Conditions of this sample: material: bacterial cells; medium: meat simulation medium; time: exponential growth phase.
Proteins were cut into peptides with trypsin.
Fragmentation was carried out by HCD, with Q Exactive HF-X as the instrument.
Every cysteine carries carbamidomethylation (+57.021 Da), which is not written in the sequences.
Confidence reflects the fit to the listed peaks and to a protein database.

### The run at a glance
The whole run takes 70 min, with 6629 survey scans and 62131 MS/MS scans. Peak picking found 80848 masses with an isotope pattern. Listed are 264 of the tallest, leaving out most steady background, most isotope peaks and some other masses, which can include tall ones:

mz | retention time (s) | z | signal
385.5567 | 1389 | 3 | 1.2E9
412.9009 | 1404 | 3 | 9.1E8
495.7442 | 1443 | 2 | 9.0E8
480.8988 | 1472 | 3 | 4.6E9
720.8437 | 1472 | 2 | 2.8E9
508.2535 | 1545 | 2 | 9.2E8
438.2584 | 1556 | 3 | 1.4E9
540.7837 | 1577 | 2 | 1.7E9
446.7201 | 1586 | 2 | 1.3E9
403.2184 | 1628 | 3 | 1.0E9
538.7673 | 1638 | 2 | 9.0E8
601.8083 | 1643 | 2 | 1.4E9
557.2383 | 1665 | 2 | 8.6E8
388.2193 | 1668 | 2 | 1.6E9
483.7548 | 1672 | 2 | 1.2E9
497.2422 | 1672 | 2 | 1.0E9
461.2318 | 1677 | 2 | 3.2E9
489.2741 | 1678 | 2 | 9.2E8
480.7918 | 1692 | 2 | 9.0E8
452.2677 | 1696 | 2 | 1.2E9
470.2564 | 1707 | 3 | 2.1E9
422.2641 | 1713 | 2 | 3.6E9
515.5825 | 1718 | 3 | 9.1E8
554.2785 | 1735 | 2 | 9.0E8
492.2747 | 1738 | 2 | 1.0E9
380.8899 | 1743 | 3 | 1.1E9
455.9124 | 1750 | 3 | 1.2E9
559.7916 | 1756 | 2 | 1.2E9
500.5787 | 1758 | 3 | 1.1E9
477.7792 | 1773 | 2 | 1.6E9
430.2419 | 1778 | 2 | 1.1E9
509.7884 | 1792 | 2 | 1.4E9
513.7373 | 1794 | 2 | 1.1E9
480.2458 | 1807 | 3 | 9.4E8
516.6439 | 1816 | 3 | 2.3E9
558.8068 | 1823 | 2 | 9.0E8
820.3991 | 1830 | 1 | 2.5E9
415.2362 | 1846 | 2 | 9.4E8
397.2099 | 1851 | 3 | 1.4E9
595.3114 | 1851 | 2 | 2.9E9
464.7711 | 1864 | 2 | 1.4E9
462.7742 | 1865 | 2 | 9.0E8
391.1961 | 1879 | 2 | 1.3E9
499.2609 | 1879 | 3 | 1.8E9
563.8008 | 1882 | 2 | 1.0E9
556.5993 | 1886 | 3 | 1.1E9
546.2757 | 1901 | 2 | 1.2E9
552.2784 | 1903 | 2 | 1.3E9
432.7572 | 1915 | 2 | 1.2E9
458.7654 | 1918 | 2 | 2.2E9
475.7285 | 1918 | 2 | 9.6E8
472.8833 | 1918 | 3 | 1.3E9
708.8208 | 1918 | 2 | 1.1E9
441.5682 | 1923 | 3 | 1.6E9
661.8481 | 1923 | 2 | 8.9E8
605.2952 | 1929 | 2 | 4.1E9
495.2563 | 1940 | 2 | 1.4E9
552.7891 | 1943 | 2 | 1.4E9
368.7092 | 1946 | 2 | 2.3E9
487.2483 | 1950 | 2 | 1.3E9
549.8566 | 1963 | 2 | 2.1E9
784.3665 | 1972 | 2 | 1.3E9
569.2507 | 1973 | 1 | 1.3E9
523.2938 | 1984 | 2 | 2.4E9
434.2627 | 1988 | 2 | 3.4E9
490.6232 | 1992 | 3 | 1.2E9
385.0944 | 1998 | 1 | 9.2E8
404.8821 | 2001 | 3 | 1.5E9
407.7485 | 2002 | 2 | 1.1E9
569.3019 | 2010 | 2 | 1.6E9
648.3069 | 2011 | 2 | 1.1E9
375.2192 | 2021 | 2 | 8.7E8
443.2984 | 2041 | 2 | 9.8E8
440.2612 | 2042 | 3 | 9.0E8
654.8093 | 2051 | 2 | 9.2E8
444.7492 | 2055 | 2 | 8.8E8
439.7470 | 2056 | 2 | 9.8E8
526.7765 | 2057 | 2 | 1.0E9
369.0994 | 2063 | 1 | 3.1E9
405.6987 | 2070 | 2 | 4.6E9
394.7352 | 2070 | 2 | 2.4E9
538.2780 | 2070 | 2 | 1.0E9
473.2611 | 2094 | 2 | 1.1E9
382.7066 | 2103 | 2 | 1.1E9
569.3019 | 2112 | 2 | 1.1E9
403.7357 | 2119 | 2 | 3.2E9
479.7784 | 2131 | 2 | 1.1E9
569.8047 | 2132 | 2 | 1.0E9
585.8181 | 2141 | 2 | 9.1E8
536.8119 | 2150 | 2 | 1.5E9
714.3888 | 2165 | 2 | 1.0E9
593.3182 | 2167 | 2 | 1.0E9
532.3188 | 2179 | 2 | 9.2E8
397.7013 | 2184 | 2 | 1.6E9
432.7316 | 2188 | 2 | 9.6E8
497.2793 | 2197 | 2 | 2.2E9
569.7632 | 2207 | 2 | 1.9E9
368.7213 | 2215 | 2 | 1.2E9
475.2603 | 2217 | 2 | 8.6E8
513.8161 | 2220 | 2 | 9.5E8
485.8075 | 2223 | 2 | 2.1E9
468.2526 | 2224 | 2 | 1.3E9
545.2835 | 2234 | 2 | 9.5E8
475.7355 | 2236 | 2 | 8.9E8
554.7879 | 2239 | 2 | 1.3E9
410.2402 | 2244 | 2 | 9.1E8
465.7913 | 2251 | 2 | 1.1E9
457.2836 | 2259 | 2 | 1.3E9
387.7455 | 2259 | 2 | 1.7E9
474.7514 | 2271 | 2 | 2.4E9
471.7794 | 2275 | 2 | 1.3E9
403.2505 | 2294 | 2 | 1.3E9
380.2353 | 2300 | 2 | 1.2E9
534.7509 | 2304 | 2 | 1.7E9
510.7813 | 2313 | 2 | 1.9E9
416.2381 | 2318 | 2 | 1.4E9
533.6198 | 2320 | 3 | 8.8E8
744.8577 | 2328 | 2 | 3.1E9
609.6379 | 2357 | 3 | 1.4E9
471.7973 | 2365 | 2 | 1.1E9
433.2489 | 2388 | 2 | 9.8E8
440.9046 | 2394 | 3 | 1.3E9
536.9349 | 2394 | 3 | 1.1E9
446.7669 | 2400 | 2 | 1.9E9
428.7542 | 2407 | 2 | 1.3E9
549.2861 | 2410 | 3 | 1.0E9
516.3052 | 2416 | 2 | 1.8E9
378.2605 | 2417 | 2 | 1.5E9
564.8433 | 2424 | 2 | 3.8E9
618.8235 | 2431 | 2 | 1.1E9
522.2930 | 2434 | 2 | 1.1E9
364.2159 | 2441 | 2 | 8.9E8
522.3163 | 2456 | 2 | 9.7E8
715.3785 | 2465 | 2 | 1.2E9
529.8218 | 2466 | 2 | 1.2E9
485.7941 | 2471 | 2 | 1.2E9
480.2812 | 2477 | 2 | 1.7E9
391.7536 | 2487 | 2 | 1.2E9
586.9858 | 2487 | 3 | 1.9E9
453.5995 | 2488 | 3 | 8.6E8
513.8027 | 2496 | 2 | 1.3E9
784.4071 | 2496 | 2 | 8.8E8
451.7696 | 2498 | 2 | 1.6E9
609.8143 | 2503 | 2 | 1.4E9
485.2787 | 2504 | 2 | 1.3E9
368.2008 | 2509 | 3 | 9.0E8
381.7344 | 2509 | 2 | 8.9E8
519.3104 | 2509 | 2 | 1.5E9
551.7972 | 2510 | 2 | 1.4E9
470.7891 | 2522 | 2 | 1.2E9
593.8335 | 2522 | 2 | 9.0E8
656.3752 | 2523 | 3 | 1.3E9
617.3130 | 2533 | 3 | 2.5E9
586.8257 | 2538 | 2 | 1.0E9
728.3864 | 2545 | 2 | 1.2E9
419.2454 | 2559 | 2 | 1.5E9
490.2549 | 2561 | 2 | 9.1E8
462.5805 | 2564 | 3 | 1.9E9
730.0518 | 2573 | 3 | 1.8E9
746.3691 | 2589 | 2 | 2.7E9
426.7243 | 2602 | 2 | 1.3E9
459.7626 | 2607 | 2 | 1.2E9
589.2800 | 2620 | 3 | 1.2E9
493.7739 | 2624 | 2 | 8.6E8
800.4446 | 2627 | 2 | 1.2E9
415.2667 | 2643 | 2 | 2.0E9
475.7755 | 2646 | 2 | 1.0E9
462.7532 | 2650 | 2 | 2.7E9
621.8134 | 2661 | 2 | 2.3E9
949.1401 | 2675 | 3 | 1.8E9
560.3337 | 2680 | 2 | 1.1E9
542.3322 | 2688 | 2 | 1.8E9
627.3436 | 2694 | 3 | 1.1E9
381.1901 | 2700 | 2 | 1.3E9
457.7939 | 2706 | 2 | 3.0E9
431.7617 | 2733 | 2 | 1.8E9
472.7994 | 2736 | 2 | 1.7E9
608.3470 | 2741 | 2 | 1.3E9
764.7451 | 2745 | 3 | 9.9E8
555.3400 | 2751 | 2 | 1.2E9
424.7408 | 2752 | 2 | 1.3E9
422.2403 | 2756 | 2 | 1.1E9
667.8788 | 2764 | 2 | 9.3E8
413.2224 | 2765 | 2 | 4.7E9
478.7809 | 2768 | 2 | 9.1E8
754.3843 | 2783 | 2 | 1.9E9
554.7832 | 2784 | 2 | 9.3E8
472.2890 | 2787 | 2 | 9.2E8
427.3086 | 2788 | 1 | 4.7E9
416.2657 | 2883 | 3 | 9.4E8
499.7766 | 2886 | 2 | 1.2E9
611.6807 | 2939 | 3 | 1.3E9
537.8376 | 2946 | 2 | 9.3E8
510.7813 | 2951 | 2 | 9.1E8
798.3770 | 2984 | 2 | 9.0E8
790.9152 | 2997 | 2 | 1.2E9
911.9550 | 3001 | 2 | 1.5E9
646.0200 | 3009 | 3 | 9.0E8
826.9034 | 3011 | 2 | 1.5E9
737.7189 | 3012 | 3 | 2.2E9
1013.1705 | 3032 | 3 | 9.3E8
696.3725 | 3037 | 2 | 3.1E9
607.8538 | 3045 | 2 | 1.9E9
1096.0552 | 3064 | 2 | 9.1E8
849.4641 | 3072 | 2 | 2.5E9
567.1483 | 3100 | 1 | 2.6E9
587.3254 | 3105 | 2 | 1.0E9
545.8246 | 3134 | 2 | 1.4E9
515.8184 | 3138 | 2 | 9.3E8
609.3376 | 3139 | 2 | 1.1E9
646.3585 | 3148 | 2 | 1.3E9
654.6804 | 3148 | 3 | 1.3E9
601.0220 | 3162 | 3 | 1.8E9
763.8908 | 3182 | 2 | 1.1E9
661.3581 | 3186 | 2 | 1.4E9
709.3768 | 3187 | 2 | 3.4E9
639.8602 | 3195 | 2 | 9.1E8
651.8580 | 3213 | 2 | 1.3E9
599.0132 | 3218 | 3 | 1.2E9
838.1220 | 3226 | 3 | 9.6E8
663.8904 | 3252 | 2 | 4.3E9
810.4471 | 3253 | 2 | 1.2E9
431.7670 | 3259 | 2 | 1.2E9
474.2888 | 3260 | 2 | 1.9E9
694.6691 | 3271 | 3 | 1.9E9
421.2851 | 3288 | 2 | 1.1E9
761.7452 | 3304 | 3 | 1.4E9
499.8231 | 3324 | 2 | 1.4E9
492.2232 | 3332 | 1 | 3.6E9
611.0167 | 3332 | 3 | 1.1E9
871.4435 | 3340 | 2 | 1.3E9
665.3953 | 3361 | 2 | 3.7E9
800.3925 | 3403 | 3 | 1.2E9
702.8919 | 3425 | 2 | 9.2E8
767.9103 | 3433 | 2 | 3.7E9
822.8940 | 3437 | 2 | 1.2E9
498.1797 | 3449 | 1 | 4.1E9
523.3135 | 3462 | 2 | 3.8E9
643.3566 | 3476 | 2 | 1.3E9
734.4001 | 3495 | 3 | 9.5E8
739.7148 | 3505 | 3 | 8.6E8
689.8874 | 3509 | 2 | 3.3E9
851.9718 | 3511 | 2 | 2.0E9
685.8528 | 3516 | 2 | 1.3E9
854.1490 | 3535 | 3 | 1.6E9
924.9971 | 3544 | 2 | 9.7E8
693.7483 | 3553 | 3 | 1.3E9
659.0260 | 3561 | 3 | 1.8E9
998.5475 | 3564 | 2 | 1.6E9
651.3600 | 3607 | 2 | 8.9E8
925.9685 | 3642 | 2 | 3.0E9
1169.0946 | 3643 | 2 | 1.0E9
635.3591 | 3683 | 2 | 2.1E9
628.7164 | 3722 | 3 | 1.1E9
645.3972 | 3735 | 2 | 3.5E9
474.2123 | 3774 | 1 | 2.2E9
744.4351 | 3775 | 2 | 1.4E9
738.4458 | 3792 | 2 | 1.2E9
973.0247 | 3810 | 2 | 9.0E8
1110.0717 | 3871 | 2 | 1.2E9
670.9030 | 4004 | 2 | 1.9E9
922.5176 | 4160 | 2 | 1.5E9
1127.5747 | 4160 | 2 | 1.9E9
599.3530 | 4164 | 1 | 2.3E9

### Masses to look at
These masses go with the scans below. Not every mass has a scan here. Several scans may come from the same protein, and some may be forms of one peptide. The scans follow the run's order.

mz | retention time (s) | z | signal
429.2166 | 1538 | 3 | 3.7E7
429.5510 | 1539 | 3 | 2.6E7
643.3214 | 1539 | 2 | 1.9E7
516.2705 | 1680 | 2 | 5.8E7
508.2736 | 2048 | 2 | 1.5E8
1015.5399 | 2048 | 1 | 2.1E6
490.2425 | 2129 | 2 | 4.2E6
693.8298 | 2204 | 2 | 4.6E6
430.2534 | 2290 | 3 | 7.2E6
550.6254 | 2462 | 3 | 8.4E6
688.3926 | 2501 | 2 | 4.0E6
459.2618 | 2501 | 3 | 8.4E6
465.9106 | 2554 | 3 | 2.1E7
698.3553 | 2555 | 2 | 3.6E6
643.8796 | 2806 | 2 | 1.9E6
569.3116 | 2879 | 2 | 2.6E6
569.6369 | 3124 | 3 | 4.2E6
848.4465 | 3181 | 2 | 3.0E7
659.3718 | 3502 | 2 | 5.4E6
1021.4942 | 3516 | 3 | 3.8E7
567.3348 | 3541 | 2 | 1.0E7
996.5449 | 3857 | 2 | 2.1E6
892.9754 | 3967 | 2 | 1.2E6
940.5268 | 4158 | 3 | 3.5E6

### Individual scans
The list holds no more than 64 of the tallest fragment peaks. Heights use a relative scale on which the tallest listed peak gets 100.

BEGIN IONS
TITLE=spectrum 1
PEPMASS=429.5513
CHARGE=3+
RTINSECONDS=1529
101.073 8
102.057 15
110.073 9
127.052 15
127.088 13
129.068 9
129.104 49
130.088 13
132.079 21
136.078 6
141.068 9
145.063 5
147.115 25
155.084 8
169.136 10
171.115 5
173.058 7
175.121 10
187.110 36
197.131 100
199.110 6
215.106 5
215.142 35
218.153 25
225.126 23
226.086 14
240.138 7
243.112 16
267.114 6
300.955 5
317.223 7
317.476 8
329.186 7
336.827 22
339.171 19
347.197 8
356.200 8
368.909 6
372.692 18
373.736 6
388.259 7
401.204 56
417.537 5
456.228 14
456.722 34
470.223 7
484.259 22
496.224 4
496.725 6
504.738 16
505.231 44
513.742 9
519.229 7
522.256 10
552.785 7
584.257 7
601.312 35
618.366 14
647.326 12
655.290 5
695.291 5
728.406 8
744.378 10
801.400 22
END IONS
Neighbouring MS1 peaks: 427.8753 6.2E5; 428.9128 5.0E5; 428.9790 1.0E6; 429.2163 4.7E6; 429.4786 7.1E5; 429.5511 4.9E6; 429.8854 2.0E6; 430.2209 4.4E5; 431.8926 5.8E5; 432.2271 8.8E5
Call: ELNQGPYHEAK via the M+1 peak
Assignment confidence: 0.99
Source protein: Cytochrome ubiquinol oxidase subunit I (RAK27_00755, A0AAW9JXV2)
Peak assignments: 147.115 y1, 218.153 y2, 347.197 y3, 484.259 y4, 647.326 y5, 744.378 y6, 372.692 y6^2, 801.400 y7, 401.204 y7^2, 522.256 y9^2, 470.223 b8^2, 129.104 y1-H2O, 130.088 y1-NH3, 456.228 y8-H2O^2, 456.722 y8-NH3^2, 513.742 y9-NH3^2, 225.126 b2-H2O, 339.171 b3-H2O, 102.057 a1, 215.142 a2, 329.186 a3, 127.088 internal GP-CO, 155.084 internal GP, 243.112 internal NQ, 267.114 internal HE, 356.200 internal LNQ, 101.073 imm Q, 110.073 imm H, 136.078 imm Y

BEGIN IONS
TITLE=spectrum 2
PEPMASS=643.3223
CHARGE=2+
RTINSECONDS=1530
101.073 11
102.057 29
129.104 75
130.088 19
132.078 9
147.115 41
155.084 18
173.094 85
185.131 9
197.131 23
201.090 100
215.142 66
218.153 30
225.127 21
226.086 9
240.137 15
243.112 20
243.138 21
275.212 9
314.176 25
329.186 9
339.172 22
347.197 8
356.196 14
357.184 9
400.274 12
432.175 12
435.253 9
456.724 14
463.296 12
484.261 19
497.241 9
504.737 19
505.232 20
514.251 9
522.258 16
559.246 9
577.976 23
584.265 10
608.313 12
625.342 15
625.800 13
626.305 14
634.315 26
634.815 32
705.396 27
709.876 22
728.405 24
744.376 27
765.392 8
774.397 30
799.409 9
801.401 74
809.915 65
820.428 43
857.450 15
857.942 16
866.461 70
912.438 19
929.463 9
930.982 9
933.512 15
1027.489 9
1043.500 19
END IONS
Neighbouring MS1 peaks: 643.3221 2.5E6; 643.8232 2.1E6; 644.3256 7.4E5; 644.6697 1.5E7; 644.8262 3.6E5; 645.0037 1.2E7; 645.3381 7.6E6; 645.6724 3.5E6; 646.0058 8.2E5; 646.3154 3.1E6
Call: ELNQGPYHEAK
Assignment confidence: 0.99
Source protein: Cytochrome ubiquinol oxidase subunit I (RAK27_00755, A0AAW9JXV2)
Peak assignments: 147.115 y1, 218.153 y2, 347.197 y3, 484.261 y4, 744.376 y6, 801.401 y7, 929.463 y8, 1043.500 y9, 522.258 y9^2, 243.138 b2, 357.184 b3, 129.104 y1-H2O, 130.088 y1-NH3, 912.438 y8-NH3, 456.724 y8-NH3^2, 225.127 b2-H2O, 339.172 b3-H2O, 102.057 a1, 215.142 a2, 329.186 a3, 634.315 precursor-H2O^2, 634.815 precursor-NH3^2, 356.196 internal LNQ, 101.073 imm Q

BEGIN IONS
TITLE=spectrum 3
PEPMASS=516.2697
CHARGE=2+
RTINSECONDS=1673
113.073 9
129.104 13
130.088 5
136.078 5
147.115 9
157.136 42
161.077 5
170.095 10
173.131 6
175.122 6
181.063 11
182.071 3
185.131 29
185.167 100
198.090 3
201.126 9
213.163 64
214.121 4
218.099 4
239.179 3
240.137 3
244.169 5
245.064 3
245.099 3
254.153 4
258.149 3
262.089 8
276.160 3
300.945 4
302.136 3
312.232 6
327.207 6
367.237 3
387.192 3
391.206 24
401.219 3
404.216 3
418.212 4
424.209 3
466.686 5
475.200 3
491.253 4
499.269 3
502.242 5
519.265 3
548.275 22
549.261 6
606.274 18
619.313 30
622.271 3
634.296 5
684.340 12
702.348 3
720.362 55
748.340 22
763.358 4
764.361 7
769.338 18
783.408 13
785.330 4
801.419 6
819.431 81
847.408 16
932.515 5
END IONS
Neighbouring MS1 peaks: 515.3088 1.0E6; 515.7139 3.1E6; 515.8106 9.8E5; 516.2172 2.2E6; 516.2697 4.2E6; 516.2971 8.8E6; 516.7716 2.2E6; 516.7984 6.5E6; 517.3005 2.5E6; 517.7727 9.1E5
Call: ALVNDQPM(+15.99)K
Assignment confidence: 0.99
Source protein: Cytochrome ubiquinol oxidase subunit I (RAK27_00755, A0AAW9JXV2)
Peak assignments: 147.115 y1, 391.206 y3, 519.265 y4, 634.296 y5, 748.340 y6, 847.408 y7, 424.209 y7^2, 185.131 b2, 129.104 y1-H2O, 130.088 y1-NH3, 327.207 y3-CH4SO, 502.242 y4-NH3, 684.340 y6-CH4SO, 783.408 y7-CH4SO, 157.136 a2
Another precursor seems to contribute: VIVTAGSQEK, charge 2, m/z 516.30; its peaks: 213.163 b2, 276.160 y2, 312.232 b3, 404.216 y3, 491.253 y4, 548.275 y5, 619.313 y6, 720.362 y7, 819.431 y8, 932.515 y9

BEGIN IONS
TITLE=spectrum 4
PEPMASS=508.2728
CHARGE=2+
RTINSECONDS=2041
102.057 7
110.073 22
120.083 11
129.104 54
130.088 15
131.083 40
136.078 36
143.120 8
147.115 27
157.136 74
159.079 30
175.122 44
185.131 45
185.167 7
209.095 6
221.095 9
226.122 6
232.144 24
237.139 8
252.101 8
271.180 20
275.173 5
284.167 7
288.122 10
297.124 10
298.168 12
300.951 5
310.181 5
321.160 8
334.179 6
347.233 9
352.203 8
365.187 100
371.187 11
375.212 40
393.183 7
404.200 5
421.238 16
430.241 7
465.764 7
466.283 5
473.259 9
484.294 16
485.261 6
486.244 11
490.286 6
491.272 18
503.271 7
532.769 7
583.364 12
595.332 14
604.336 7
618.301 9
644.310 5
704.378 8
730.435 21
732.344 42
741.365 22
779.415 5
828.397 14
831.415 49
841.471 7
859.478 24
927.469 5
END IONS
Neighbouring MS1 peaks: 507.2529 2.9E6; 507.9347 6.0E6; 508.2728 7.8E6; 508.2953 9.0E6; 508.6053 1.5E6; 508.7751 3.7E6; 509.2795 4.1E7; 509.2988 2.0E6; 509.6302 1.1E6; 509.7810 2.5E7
Compared with scan 3, this peptide measures about 15.99 Da lighter. Recurring here: scan 3's b2 and y1. Moved by the same mass: scan 3's y3 to 375.212, y4 to 503.271, y5 to 618.301, y6 to 732.344, y7 to 831.415.
Call: ALVNDQPMK
Assignment confidence: 0.99
Source protein: Cytochrome ubiquinol oxidase subunit I (RAK27_00755, A0AAW9JXV2)
Peak assignments: 147.115 y1, 375.212 y3, 503.271 y4, 618.301 y5, 732.344 y6, 831.415 y7, 185.131 b2, 129.104 y1-H2O, 130.088 y1-NH3, 485.261 y4-H2O, 486.244 y4-NH3, 927.469 y8-NH3, 157.136 a2
Another precursor seems to contribute: DKTIHVSPGNYYK, charge 3, m/z 507.94; its peaks: 310.181 y2, 595.332 b5, 644.310 y5, 741.365 y6, 828.397 y7

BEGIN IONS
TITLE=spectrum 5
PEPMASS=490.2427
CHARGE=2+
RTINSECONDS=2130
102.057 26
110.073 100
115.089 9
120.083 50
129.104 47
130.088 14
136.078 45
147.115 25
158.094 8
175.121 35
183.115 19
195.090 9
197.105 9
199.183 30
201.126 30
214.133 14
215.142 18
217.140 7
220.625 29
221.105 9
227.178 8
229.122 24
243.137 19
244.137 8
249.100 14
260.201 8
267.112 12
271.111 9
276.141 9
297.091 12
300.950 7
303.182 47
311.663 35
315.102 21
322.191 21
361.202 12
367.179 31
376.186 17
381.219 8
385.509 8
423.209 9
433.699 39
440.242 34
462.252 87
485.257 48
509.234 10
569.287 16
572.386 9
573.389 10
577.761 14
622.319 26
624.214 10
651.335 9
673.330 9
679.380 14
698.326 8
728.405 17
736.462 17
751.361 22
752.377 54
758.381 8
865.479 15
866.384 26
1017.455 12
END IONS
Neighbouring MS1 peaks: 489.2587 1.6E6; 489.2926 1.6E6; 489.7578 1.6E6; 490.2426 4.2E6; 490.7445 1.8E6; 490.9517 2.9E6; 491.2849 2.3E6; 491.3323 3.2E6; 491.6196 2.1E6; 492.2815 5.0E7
Call: LDEHYFR
Assignment confidence: 0.99
Source protein: Putative pyruvate, phosphate dikinase regulatory protein (RAK27_04900, A0AAW9K2M5)
Peak assignments: 175.121 y1, 322.191 y2, 485.257 y3, 622.319 y4, 311.663 y4^2, 751.361 y5, 376.186 y5^2, 866.384 y6, 433.699 y6^2, 229.122 b2, 158.094 y1-NH3, 367.179 y5-H2O^2, 201.126 a2, 249.100 internal EH-H2O, 267.112 internal EH, 102.057 imm E, 110.073 imm H, 120.083 imm F, 136.078 imm Y

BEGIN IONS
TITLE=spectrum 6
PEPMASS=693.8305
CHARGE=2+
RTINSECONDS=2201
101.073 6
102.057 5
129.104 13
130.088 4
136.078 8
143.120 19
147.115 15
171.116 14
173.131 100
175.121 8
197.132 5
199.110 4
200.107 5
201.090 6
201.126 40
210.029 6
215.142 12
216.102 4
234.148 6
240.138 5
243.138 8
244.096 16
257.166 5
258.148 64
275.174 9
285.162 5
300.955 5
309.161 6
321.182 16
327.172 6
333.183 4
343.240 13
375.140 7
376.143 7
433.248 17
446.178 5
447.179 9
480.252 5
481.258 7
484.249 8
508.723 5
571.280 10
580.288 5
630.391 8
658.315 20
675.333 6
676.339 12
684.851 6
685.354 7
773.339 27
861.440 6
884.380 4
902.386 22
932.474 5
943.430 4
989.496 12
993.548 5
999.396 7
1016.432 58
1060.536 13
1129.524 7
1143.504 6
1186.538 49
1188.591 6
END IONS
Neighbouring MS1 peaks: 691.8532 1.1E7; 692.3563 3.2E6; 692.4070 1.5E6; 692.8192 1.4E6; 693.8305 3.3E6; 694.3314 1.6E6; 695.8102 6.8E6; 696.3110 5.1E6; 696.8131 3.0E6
Call: SLGLNEDSSYSSK
Assignment confidence: 0.99
Source protein: Putative pyruvate, phosphate dikinase regulatory protein (RAK27_04900, A0AAW9K2M5)
Peak assignments: 147.115 y1, 234.148 y2, 321.182 y3, 484.249 y4, 571.280 y5, 658.315 y6, 773.339 y7, 902.386 y8, 1016.432 y9, 508.723 y9^2, 1129.524 y10, 1186.538 y11, 201.126 b2, 258.148 b3, 129.104 y1-H2O, 130.088 y1-NH3, 884.380 y8-H2O, 999.396 y9-NH3, 240.138 b3-H2O, 173.131 a2, 143.120 internal LG-CO, 171.116 internal LG, 216.102 internal NE-CO, 244.096 internal NE, 285.162 internal GLN, 102.057 imm E, 136.078 imm Y

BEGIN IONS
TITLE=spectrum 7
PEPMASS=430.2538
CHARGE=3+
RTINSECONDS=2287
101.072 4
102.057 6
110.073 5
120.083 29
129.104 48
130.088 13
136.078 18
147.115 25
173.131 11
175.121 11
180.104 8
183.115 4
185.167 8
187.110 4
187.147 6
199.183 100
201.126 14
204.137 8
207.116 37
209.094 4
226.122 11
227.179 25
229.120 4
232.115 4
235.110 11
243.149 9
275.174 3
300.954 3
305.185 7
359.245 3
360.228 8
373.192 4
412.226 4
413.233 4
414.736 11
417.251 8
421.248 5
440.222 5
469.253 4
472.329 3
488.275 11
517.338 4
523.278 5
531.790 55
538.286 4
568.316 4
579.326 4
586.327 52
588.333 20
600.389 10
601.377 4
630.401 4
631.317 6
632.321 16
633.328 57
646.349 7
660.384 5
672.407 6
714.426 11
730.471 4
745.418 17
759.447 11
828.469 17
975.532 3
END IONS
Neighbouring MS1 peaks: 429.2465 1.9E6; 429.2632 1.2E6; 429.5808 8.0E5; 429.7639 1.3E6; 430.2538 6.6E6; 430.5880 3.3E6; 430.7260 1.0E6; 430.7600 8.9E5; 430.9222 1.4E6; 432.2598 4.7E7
Call: ILSFNKPEGGVK
Assignment confidence: 0.99
Source protein: Cytochrome ubiquinol oxidase subunit I (RAK27_00755, A0AAW9JXV2)
Peak assignments: 147.115 y1, 360.228 y4, 586.327 y6, 714.426 y7, 828.469 y8, 414.736 y8^2, 975.532 y9, 488.275 y9^2, 531.790 y10^2, 588.333 y11^2, 227.179 b2, 129.104 y1-H2O, 130.088 y1-NH3, 568.316 y6-H2O, 523.278 y10-NH3^2, 579.326 y11-H2O^2, 199.183 a2, 173.131 internal LS-CO, 183.115 internal LS-H2O, 201.126 internal LS, 207.116 internal SF-CO, 235.110 internal SF, 243.149 internal NK, 412.226 internal KPEG, 440.222 internal PEGGV, 102.057 imm E, 120.083 imm F

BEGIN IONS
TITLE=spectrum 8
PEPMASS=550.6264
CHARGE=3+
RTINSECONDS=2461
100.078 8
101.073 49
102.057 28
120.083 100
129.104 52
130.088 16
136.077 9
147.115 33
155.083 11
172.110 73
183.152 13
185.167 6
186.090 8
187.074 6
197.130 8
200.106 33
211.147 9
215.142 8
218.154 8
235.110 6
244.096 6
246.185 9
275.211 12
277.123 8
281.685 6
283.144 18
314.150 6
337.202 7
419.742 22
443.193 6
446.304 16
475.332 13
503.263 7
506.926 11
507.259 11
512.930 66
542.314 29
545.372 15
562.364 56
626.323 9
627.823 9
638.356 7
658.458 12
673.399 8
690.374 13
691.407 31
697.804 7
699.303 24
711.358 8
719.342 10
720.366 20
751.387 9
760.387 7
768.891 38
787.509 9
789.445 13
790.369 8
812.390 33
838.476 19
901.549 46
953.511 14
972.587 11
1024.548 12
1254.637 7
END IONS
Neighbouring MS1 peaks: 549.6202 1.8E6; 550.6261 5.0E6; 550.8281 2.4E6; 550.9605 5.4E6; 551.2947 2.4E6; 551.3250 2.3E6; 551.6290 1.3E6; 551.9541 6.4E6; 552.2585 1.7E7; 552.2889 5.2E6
Call: LPGQTEADFESSLKK
Assignment confidence: 0.99
Source protein: Heme chaperone HemW (hemW, A0AAW9JR88)
Peak assignments: 147.115 y1, 275.211 y2, 475.332 y4, 562.364 y5, 281.685 y5^2, 691.407 y6, 838.476 y7, 419.742 y7^2, 953.511 y8, 1024.548 y9, 1254.637 y11, 627.823 y11^2, 720.366 y13^2, 768.891 y14^2, 512.930 y14^3, 211.147 b2, 626.323 b6, 812.390 b8, 129.104 y1-H2O, 130.088 y1-NH3, 673.399 y6-H2O, 337.202 y6-H2O^2, 711.358 y13-H2O^2, 183.152 a2, 155.083 internal PG, 186.090 internal GQ, 187.074 internal AD, 277.123 internal FE, 283.144 internal PGQ, 101.073 imm Q, 102.057 imm E, 120.083 imm F

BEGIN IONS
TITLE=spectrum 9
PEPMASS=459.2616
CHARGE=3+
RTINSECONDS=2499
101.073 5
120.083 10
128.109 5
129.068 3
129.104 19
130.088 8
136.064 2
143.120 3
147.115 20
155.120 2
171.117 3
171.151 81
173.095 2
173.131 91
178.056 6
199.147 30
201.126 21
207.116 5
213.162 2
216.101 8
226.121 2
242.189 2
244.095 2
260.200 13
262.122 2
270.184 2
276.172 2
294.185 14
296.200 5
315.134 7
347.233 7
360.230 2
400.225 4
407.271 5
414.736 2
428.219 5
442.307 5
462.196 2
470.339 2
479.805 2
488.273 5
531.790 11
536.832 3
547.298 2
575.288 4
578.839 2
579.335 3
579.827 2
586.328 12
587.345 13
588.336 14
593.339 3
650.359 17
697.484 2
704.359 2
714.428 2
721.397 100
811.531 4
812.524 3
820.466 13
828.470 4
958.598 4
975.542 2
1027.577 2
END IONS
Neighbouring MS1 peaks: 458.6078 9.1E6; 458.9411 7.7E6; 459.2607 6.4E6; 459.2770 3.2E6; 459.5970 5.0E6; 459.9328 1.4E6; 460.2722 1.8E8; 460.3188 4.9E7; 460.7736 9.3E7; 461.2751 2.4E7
Relative to scan 7, this peptide measures about 87.02 Da heavier. Recurring here: that scan's y6, y7, y8, y8^2, y9, y9^2, y10^2 and y11^2.
Call: SILSFNKPEGGVK
Assignment confidence: 0.99
Source protein: Cytochrome ubiquinol oxidase subunit I (RAK27_00755, A0AAW9JXV2)
Peak assignments: 147.115 y1, 360.230 y4, 586.328 y6, 714.428 y7, 828.470 y8, 414.736 y8^2, 975.542 y9, 488.273 y9^2, 531.790 y10^2, 588.336 y11^2, 201.126 b2, 129.104 y1-H2O, 130.088 y1-NH3, 296.200 b3-H2O, 173.131 a2, 244.095 internal EGG, 120.083 imm F

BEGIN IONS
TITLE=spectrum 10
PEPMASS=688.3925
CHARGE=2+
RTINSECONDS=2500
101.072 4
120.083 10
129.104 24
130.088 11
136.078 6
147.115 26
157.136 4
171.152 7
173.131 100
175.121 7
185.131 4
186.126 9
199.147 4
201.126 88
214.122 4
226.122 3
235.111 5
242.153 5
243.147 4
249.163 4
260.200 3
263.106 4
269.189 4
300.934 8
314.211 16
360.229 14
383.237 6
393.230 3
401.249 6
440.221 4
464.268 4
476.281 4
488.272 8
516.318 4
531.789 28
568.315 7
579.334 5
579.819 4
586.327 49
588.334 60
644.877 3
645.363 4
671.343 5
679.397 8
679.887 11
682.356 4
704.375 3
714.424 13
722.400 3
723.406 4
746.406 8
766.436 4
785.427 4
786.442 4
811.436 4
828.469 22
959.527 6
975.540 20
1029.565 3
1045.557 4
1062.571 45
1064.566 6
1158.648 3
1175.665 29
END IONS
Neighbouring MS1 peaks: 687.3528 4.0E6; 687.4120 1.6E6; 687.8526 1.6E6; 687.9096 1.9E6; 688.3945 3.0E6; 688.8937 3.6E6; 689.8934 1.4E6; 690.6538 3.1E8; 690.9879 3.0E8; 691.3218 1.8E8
The same neutral mass as scan 9, at another charge and at about the same time. Shared peaks include scan 9's y4, y6, y7, y8, y9, y9^2, y10^2 and y11^2.
Call: SILSFNKPEGGVK
Assignment confidence: 0.99
Source protein: Cytochrome ubiquinol oxidase subunit I (RAK27_00755, A0AAW9JXV2)
Peak assignments: 147.115 y1, 360.229 y4, 586.327 y6, 714.424 y7, 828.469 y8, 975.540 y9, 488.272 y9^2, 1062.571 y10, 531.789 y10^2, 1175.665 y11, 588.334 y11^2, 644.877 y12^2, 201.126 b2, 314.211 b3, 401.249 b4, 129.104 y1-H2O, 130.088 y1-NH3, 568.315 y6-H2O, 811.436 y8-NH3, 579.819 y11-NH3^2, 383.237 b4-H2O, 173.131 a2, 214.122 internal GGV, 235.111 internal SF, 243.147 internal NK, 440.221 internal PEGGV, 120.083 imm F

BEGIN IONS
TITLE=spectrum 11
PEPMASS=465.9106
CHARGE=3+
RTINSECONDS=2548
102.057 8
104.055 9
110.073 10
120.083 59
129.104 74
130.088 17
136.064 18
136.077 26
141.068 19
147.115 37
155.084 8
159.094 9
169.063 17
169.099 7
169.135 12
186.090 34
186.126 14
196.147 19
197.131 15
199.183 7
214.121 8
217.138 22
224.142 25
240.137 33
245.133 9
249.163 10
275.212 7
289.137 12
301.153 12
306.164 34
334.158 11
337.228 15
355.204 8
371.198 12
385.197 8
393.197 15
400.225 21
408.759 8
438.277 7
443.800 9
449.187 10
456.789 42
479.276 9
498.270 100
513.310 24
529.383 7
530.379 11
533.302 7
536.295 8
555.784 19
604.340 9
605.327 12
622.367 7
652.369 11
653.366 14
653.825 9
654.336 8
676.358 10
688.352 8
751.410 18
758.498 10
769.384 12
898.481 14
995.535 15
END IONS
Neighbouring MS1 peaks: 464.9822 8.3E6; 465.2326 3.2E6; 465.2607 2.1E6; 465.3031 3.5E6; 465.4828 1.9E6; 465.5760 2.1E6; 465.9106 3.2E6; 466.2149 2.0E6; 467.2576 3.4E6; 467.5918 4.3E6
Call: ANVDPFEKEAFK via the M+1 peak
Assignment confidence: 0.99
Source protein: Cytochrome ubiquinol oxidase subunit I (RAK27_00755, A0AAW9JXV2)
Peak assignments: 147.115 y1, 622.367 y5, 751.410 y6, 898.481 y7, 995.535 y8, 498.270 y8^2, 555.784 y9^2, 186.090 b2, 129.104 y1-H2O, 130.088 y1-NH3, 653.825 y11-NH3^2, 169.063 b2-NH3, 102.057 imm E, 120.083 imm F

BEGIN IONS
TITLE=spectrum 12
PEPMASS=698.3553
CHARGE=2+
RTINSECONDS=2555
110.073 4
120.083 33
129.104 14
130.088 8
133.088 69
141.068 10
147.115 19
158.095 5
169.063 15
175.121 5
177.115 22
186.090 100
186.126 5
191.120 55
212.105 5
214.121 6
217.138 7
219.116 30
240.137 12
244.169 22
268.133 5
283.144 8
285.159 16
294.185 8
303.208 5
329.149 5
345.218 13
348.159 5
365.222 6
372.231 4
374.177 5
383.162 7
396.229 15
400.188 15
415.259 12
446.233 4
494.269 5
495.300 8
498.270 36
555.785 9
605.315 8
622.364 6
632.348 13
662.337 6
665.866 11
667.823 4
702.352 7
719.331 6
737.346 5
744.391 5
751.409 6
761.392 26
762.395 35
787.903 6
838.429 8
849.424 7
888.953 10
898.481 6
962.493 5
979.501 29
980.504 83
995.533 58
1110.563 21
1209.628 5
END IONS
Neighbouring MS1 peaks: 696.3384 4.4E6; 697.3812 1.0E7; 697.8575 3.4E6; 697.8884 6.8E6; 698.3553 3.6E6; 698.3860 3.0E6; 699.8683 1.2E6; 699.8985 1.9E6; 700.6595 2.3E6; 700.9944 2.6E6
Call: ANVDPFEKEAFK via the M+1 peak
Assignment confidence: 0.90
Source protein: Cytochrome ubiquinol oxidase subunit I (RAK27_00755, A0AAW9JXV2)
Peak assignments: 147.115 y1, 294.185 y2, 365.222 y3, 494.269 y4, 622.364 y5, 751.409 y6, 898.481 y7, 995.533 y8, 498.270 y8^2, 1110.563 y9, 555.785 y9^2, 1209.628 y10, 605.315 y10^2, 662.337 y11^2, 186.090 b2, 285.159 b3, 400.188 b4, 129.104 y1-H2O, 130.088 y1-NH3, 169.063 b2-NH3, 268.133 b3-NH3, 383.162 b4-NH3, 158.095 a2, 329.149 internal NVD, 348.159 internal EAF, 374.177 internal PFE, 702.352 internal PFEKEA, 120.083 imm F

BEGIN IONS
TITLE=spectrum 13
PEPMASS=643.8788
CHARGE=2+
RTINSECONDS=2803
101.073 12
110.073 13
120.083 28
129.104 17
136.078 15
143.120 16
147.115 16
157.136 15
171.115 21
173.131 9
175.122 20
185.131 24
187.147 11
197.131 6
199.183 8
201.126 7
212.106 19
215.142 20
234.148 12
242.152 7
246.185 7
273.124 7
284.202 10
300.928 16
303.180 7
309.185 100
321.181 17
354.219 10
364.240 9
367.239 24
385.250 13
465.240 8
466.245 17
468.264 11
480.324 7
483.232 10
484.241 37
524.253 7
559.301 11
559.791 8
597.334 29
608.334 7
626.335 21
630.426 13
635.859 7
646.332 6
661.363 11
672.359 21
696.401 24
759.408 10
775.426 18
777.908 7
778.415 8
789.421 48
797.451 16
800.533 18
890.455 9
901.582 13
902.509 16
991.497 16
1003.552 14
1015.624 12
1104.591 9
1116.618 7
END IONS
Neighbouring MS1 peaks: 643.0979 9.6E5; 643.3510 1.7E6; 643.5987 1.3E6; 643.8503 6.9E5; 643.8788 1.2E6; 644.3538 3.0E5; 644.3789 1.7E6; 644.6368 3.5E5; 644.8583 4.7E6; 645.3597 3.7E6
Call: AVLTIGAGDLQTK
Assignment confidence: 0.99
Source protein: Cytochrome ubiquinol oxidase subunit I (RAK27_00755, A0AAW9JXV2)
Peak assignments: 147.115 y1, 661.363 y6, 789.421 y8, 902.509 y9, 1003.552 y10, 171.115 b2, 284.202 b3, 385.250 b4, 129.104 y1-H2O, 367.239 b4-H2O, 480.324 b5-H2O, 143.120 a2, 242.152 internal IGA, 101.073 imm Q

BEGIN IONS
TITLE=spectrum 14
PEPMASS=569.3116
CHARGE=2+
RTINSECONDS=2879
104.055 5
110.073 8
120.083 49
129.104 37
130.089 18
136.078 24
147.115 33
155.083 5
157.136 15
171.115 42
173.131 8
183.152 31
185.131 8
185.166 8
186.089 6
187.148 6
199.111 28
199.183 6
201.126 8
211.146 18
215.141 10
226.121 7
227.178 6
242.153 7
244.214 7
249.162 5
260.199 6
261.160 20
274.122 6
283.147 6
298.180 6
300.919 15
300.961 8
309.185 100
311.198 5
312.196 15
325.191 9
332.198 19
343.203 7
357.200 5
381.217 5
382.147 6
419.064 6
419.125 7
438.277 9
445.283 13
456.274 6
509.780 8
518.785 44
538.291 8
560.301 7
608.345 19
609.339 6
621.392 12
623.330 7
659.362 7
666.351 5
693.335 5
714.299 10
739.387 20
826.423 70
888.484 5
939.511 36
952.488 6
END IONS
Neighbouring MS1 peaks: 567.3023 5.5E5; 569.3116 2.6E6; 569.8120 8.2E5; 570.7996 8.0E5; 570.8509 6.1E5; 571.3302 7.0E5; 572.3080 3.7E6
Call: TPLSMYLANK
Assignment confidence: 0.98
Source protein: Putative pyruvate, phosphate dikinase regulatory protein (RAK27_04900, A0AAW9K2M5)
Peak assignments: 147.115 y1, 261.160 y2, 332.198 y3, 445.283 y4, 608.345 y5, 739.387 y6, 826.423 y7, 939.511 y8, 518.785 y9^2, 199.111 b2, 312.196 b3, 693.335 b6, 129.104 y1-H2O, 130.089 y1-NH3, 509.780 y9-H2O^2, 381.217 b4-H2O, 171.115 a2, 560.301 precursor-H2O^2, 157.136 internal LA-CO, 173.131 internal LS-CO, 183.152 internal PL-CO, 185.131 internal LA, 186.089 internal AN, 201.126 internal LS, 211.146 internal PL, 298.180 internal PLS, 382.147 internal SMY, 104.055 imm M, 136.078 imm Y

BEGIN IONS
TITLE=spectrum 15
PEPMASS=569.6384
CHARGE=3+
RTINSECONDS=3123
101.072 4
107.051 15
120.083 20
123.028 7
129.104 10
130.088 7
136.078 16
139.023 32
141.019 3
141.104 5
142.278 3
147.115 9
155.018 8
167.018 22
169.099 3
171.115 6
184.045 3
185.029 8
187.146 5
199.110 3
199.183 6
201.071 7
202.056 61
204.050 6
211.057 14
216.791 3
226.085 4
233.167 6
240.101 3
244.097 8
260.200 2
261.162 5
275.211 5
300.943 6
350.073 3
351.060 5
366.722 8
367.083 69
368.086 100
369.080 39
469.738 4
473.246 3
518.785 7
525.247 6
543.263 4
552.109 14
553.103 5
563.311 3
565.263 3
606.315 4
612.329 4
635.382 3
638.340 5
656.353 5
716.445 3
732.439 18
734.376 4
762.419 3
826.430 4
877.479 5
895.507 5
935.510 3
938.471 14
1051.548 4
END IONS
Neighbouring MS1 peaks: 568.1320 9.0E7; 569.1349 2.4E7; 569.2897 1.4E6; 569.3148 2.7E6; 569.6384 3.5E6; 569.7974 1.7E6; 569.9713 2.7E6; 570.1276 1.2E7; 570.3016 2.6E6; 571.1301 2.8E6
Call: PASWTLIGFQDTDKK
Assignment confidence: 0.98
Source protein: Cytochrome ubiquinol oxidase subunit I (RAK27_00755, A0AAW9JXV2)
Peak assignments: 147.115 y1, 275.211 y2, 606.315 y5, 734.376 y6, 938.471 y8, 469.738 y8^2, 1051.548 y9, 169.099 b2, 543.263 b5, 656.353 b6, 129.104 y1-H2O, 130.088 y1-NH3, 525.247 b5-H2O, 638.340 b6-H2O, 141.104 a2, 101.072 imm Q, 120.083 imm F

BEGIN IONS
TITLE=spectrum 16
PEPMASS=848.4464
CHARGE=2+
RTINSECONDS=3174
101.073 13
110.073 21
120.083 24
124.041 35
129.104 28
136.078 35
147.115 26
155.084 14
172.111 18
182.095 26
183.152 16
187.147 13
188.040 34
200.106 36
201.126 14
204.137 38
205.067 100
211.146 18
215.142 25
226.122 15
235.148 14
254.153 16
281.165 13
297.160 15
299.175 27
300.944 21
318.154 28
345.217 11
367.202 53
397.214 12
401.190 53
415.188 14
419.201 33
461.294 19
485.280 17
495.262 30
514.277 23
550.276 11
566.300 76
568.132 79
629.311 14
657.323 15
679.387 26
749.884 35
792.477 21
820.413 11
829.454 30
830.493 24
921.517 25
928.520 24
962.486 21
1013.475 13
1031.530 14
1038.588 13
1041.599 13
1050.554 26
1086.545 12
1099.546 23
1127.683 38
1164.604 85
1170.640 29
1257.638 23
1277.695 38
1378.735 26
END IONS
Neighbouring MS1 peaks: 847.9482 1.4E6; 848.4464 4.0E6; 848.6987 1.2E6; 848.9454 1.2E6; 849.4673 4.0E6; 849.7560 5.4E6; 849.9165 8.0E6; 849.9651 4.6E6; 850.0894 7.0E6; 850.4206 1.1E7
Call: GM(+15.99)LTINEELIAQYGK
Assignment confidence: 0.99
Source protein: Cytochrome ubiquinol oxidase subunit I (RAK27_00755, A0AAW9JXV2)
Peak assignments: 147.115 y1, 204.137 y2, 367.202 y3, 495.262 y4, 566.300 y5, 679.387 y6, 792.477 y7, 921.517 y8, 1050.554 y9, 1164.604 y10, 1277.695 y11, 1378.735 y12, 205.067 b2, 318.154 b3, 419.201 b4, 129.104 y1-H2O, 254.153 b3-CH4SO, 401.190 b4-H2O, 514.277 b5-H2O, 629.311 b6-NH3, 172.111 internal AQ-CO, 187.147 internal LT-CO, 200.106 internal AQ, 215.142 internal LT, 101.073 imm Q, 136.078 imm Y

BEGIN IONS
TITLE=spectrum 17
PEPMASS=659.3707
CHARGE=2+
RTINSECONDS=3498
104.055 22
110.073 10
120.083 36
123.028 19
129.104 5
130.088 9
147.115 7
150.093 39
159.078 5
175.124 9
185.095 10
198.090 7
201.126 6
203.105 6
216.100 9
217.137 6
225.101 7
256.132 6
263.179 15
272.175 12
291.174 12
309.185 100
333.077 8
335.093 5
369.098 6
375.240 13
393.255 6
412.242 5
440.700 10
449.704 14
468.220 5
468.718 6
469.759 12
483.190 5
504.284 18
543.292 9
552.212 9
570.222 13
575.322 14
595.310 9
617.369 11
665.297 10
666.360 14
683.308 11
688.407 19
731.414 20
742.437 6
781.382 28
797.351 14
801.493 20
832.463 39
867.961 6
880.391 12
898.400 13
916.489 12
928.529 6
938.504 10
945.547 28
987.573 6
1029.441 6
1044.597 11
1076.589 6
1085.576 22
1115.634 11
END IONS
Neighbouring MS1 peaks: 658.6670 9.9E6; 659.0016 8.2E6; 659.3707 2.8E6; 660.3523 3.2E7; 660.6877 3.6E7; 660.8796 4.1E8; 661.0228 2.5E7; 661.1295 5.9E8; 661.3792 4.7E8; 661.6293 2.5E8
Call: TTAGWLITELGR
Assignment confidence: 0.90
Source protein: Cytochrome ubiquinol oxidase subunit I (RAK27_00755, A0AAW9JXV2)
Peak assignments: 175.124 y1, 575.322 y5, 688.407 y6, 801.493 y7, 987.573 y8, 1044.597 y9, 1115.634 y10, 203.105 b2, 185.095 b2-H2O, 256.132 b3-H2O

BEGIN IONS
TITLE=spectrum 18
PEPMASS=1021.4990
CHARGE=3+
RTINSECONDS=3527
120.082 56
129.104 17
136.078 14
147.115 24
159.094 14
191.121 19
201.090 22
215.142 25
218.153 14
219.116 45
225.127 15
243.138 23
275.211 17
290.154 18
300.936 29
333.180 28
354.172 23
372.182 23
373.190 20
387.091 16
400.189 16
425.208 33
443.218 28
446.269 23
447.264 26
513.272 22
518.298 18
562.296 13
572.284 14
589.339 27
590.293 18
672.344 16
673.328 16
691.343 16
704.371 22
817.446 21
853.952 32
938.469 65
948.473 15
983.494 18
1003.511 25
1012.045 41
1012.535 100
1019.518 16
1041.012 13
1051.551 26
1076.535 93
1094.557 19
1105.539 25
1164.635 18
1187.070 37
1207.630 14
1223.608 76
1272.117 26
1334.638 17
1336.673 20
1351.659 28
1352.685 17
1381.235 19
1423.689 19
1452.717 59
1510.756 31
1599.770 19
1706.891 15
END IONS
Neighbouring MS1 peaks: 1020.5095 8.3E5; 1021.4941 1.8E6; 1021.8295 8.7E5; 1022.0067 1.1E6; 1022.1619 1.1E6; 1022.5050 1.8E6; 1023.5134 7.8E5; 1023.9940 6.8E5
Against scan 15, the neutral mass is about 1355.58 Da heavier. Shared peaks include that scan's y1, y2, y8 and y9.
Call: FAATEGLYEDSGDPASWTLIGFQDTDKK
Assignment confidence: 0.90
Source protein: Cytochrome ubiquinol oxidase subunit I (RAK27_00755, A0AAW9JXV2)
Peak assignments: 147.115 y1, 275.211 y2, 938.469 y8, 1051.551 y9, 1164.635 y10, 1706.891 y15, 853.952 y15^2, 983.494 y18^2, 1041.012 y19^2, 1105.539 y20^2, 1187.070 y21^2, 1272.117 y23^2, 219.116 b2, 290.154 b3, 129.104 y1-H2O, 373.190 b4-H2O, 672.344 b7-H2O, 191.121 a2, 120.082 imm F, 136.078 imm Y, 159.094 imm W

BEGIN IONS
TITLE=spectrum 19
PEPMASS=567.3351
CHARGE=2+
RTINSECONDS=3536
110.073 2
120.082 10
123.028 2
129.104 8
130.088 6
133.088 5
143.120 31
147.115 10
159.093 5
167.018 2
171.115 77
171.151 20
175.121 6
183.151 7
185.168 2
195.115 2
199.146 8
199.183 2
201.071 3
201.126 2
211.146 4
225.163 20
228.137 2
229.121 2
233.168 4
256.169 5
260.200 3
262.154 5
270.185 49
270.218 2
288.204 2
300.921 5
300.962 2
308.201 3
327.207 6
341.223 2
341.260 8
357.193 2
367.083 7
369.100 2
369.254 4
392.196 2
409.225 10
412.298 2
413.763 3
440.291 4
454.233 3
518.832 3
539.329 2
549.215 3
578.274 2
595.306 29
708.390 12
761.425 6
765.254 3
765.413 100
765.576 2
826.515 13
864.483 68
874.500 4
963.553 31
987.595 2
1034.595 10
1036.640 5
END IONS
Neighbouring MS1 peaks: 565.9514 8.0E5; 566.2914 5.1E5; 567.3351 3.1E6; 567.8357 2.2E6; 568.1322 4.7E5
Call: VAVVGLWFSR
Assignment confidence: 0.99
Source protein: Cytochrome ubiquinol oxidase subunit I (RAK27_00755, A0AAW9JXV2)
Peak assignments: 175.121 y1, 262.154 y2, 409.225 y3, 595.306 y4, 708.390 y5, 765.413 y6, 864.483 y7, 963.553 y8, 1034.595 y9, 171.115 b2, 270.185 b3, 369.254 b4, 392.196 y3-NH3, 578.274 y4-NH3, 143.120 a2, 341.260 a4, 171.151 internal VV-CO, 199.146 internal VV, 256.169 internal VVG, 327.207 internal AVVG, 120.082 imm F, 159.093 imm W

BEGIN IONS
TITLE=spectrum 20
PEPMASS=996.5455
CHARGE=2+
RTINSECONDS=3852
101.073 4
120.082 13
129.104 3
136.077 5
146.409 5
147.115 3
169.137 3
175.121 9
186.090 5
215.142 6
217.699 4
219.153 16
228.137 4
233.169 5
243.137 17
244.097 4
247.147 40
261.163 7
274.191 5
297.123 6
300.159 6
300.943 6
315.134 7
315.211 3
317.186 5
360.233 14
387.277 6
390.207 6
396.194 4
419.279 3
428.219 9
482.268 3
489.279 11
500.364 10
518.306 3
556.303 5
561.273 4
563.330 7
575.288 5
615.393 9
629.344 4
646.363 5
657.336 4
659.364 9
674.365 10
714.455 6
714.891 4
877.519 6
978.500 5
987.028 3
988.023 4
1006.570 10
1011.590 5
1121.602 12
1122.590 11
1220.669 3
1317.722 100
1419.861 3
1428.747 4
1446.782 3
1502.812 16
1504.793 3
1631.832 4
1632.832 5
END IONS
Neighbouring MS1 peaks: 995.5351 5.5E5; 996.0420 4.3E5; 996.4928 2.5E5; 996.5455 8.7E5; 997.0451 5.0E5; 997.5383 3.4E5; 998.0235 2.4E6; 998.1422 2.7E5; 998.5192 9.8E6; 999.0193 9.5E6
Call: VFLEGQPVDEYVDLLVR via the M+1 peak
Assignment confidence: 0.99
Source protein: Heme chaperone HemW (hemW, A0AAW9JR88)
Peak assignments: 175.121 y1, 274.191 y2, 387.277 y3, 500.364 y4, 615.393 y5, 714.455 y6, 877.519 y7, 1006.570 y8, 1121.602 y9, 1220.669 y10, 1317.722 y11, 659.364 y11^2, 1502.812 y13, 1631.832 y14, 247.147 b2, 360.233 b3, 489.279 b4, 674.365 b6, 1428.747 y12-NH3, 714.891 y12-NH3^2, 657.336 b6-NH3, 219.153 a2, 646.363 a6, 987.028 precursor-H2O^2, 186.090 internal GQ, 215.142 internal LE-CO, 233.169 internal FL-CO, 243.137 internal LE, 261.163 internal FL, 297.123 internal EGQ-H2O, 300.159 internal LEG, 315.134 internal EGQ, 390.207 internal FLE, 428.219 internal LEGQ, 101.073 imm Q, 120.082 imm F, 136.077 imm Y, 1632.832 y14 M+1

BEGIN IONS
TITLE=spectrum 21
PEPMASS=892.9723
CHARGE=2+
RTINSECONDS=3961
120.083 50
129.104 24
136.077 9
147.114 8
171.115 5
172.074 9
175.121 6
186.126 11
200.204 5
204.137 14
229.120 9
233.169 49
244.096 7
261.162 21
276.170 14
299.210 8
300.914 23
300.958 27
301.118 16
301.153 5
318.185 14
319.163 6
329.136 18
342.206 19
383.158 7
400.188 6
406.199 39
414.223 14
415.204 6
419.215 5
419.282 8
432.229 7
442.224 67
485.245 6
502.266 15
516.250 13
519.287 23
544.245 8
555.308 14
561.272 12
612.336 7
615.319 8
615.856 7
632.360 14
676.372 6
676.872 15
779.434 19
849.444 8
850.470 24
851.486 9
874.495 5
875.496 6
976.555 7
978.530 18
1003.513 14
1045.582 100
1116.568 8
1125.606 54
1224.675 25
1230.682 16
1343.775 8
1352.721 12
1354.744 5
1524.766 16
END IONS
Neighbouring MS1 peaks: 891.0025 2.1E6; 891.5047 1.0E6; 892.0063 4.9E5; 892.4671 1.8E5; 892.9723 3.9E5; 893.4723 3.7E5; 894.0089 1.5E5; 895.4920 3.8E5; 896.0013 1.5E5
Call: FLGNEVFQAFLLSDGK
Assignment confidence: 0.90
Source protein: Heme chaperone HemW (hemW, A0AAW9JR88)
Peak assignments: 147.114 y1, 204.137 y2, 319.163 y3, 406.199 y4, 519.287 y5, 632.360 y6, 779.434 y7, 850.470 y8, 978.530 y9, 1125.606 y10, 1224.675 y11, 1524.766 y14, 261.162 b2, 318.185 b3, 432.229 b4, 561.272 b5, 129.104 y1-H2O, 186.126 y2-H2O, 301.153 y3-H2O, 414.223 b4-H2O, 415.204 b4-NH3, 544.245 b5-NH3, 233.169 a2, 171.115 internal LG, 172.074 internal GN, 229.120 internal EV, 244.096 internal NE, 301.118 internal GNE, 400.188 internal GNEV, 120.083 imm F

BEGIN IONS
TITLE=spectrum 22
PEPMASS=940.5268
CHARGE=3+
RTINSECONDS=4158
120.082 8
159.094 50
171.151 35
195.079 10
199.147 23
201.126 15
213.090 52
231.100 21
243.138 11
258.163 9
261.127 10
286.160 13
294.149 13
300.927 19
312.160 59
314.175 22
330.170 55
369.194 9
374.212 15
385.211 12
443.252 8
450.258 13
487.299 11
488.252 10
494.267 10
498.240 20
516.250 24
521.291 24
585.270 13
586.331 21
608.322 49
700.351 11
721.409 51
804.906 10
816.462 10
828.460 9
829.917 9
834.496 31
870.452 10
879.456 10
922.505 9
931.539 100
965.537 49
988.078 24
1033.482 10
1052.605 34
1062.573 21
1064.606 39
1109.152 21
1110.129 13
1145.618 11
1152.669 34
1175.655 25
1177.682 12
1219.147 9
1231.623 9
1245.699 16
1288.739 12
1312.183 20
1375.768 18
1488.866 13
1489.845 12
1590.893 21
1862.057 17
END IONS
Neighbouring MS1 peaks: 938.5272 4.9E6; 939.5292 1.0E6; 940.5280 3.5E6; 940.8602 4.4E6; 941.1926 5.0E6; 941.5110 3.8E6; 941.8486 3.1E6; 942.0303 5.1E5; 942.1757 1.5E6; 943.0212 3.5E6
Relative to scan 10, the neutral mass is about 1443.79 Da heavier. The peaks in common include scan 10's y6, y8, y10 and y11.
Call: ETVWSIEIPYLLSILSFNKPEGGVK
Assignment confidence: 0.99
Source protein: Cytochrome ubiquinol oxidase subunit I (RAK27_00755, A0AAW9JXV2)
Peak assignments: 586.331 y6, 828.460 y8, 1062.573 y10, 1175.655 y11, 1288.739 y12, 1375.768 y13, 1488.866 y14, 1862.057 y17, 931.539 y17^2, 988.078 y18^2, 1052.605 y19^2, 1109.152 y20^2, 1152.669 y21^2, 1245.699 y22^2, 231.100 b2, 330.170 b3, 516.250 b4, 213.090 b2-H2O, 312.160 b3-H2O, 498.240 b4-H2O, 585.270 b5-H2O, 201.126 internal TV, 243.138 internal IE, 258.163 internal VW-CO, 261.127 internal PY, 286.160 internal VW, 374.212 internal IPY, 443.252 internal SIEI, 487.299 internal IPYL, 120.082 imm F, 159.094 imm W

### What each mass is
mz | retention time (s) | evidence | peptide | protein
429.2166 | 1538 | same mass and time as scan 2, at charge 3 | ELNQGPYHEAK | Cytochrome ubiquinol oxidase subunit I (A0AAW9JXV2)
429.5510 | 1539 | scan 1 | ELNQGPYHEAK via the M+1 peak | Cytochrome ubiquinol oxidase subunit I (A0AAW9JXV2)
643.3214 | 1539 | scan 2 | ELNQGPYHEAK | Cytochrome ubiquinol oxidase subunit I (A0AAW9JXV2)
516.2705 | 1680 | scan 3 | ALVNDQPM(+15.99)K | Cytochrome ubiquinol oxidase subunit I (A0AAW9JXV2)
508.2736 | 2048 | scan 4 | ALVNDQPMK | Cytochrome ubiquinol oxidase subunit I (A0AAW9JXV2)
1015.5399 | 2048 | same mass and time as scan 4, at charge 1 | ALVNDQPMK | Cytochrome ubiquinol oxidase subunit I (A0AAW9JXV2)
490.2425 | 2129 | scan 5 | LDEHYFR | Putative pyruvate, phosphate dikinase regulatory protein (A0AAW9K2M5)
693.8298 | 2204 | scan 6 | SLGLNEDSSYSSK | Putative pyruvate, phosphate dikinase regulatory protein (A0AAW9K2M5)
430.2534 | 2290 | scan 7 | ILSFNKPEGGVK | Cytochrome ubiquinol oxidase subunit I (A0AAW9JXV2)
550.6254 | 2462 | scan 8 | LPGQTEADFESSLKK | hemW
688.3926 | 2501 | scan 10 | SILSFNKPEGGVK | Cytochrome ubiquinol oxidase subunit I (A0AAW9JXV2)
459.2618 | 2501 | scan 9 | SILSFNKPEGGVK | Cytochrome ubiquinol oxidase subunit I (A0AAW9JXV2)
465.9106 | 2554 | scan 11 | ANVDPFEKEAFK via the M+1 peak | Cytochrome ubiquinol oxidase subunit I (A0AAW9JXV2)
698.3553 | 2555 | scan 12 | ANVDPFEKEAFK via the M+1 peak | Cytochrome ubiquinol oxidase subunit I (A0AAW9JXV2)
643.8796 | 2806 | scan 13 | AVLTIGAGDLQTK | Cytochrome ubiquinol oxidase subunit I (A0AAW9JXV2)
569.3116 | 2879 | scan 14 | TPLSMYLANK | Putative pyruvate, phosphate dikinase regulatory protein (A0AAW9K2M5)
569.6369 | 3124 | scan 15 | PASWTLIGFQDTDKK | Cytochrome ubiquinol oxidase subunit I (A0AAW9JXV2)
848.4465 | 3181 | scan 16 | GM(+15.99)LTINEELIAQYGK | Cytochrome ubiquinol oxidase subunit I (A0AAW9JXV2)
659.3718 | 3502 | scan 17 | TTAGWLITELGR | Cytochrome ubiquinol oxidase subunit I (A0AAW9JXV2)
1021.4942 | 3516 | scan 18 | FAATEGLYEDSGDPASWTLIGFQDTDKK | Cytochrome ubiquinol oxidase subunit I (A0AAW9JXV2)
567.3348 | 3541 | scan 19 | VAVVGLWFSR | Cytochrome ubiquinol oxidase subunit I (A0AAW9JXV2)
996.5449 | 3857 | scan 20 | VFLEGQPVDEYVDLLVR via the M+1 peak | hemW
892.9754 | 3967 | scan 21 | FLGNEVFQAFLLSDGK | hemW
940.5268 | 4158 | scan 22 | ETVWSIEIPYLLSILSFNKPEGGVK | Cytochrome ubiquinol oxidase subunit I (A0AAW9JXV2)

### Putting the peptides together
- Scans 1, 2, 3, 4, 7, 9, 10, 11, 12, 13, 15, 16, 17, 18, 19 and 22: 12 peptides of Cytochrome ubiquinol oxidase subunit I (RAK27_00755, A0AAW9JXV2). These scans cover residues 230-319, 346-355, 381-392, 441-451 and 459-470 of its 470 residues.
- Scans 5, 6 and 14: 3 peptides of Putative pyruvate, phosphate dikinase regulatory protein (RAK27_04900, A0AAW9K2M5). These scans cover residues 116-122, 158-167 and 214-226 of its 266 residues.
- Scans 8, 20 and 21: 3 peptides of Heme chaperone HemW (hemW, A0AAW9JR88). These scans cover residues 23-39, 162-176 and 365-380 of its 382 residues.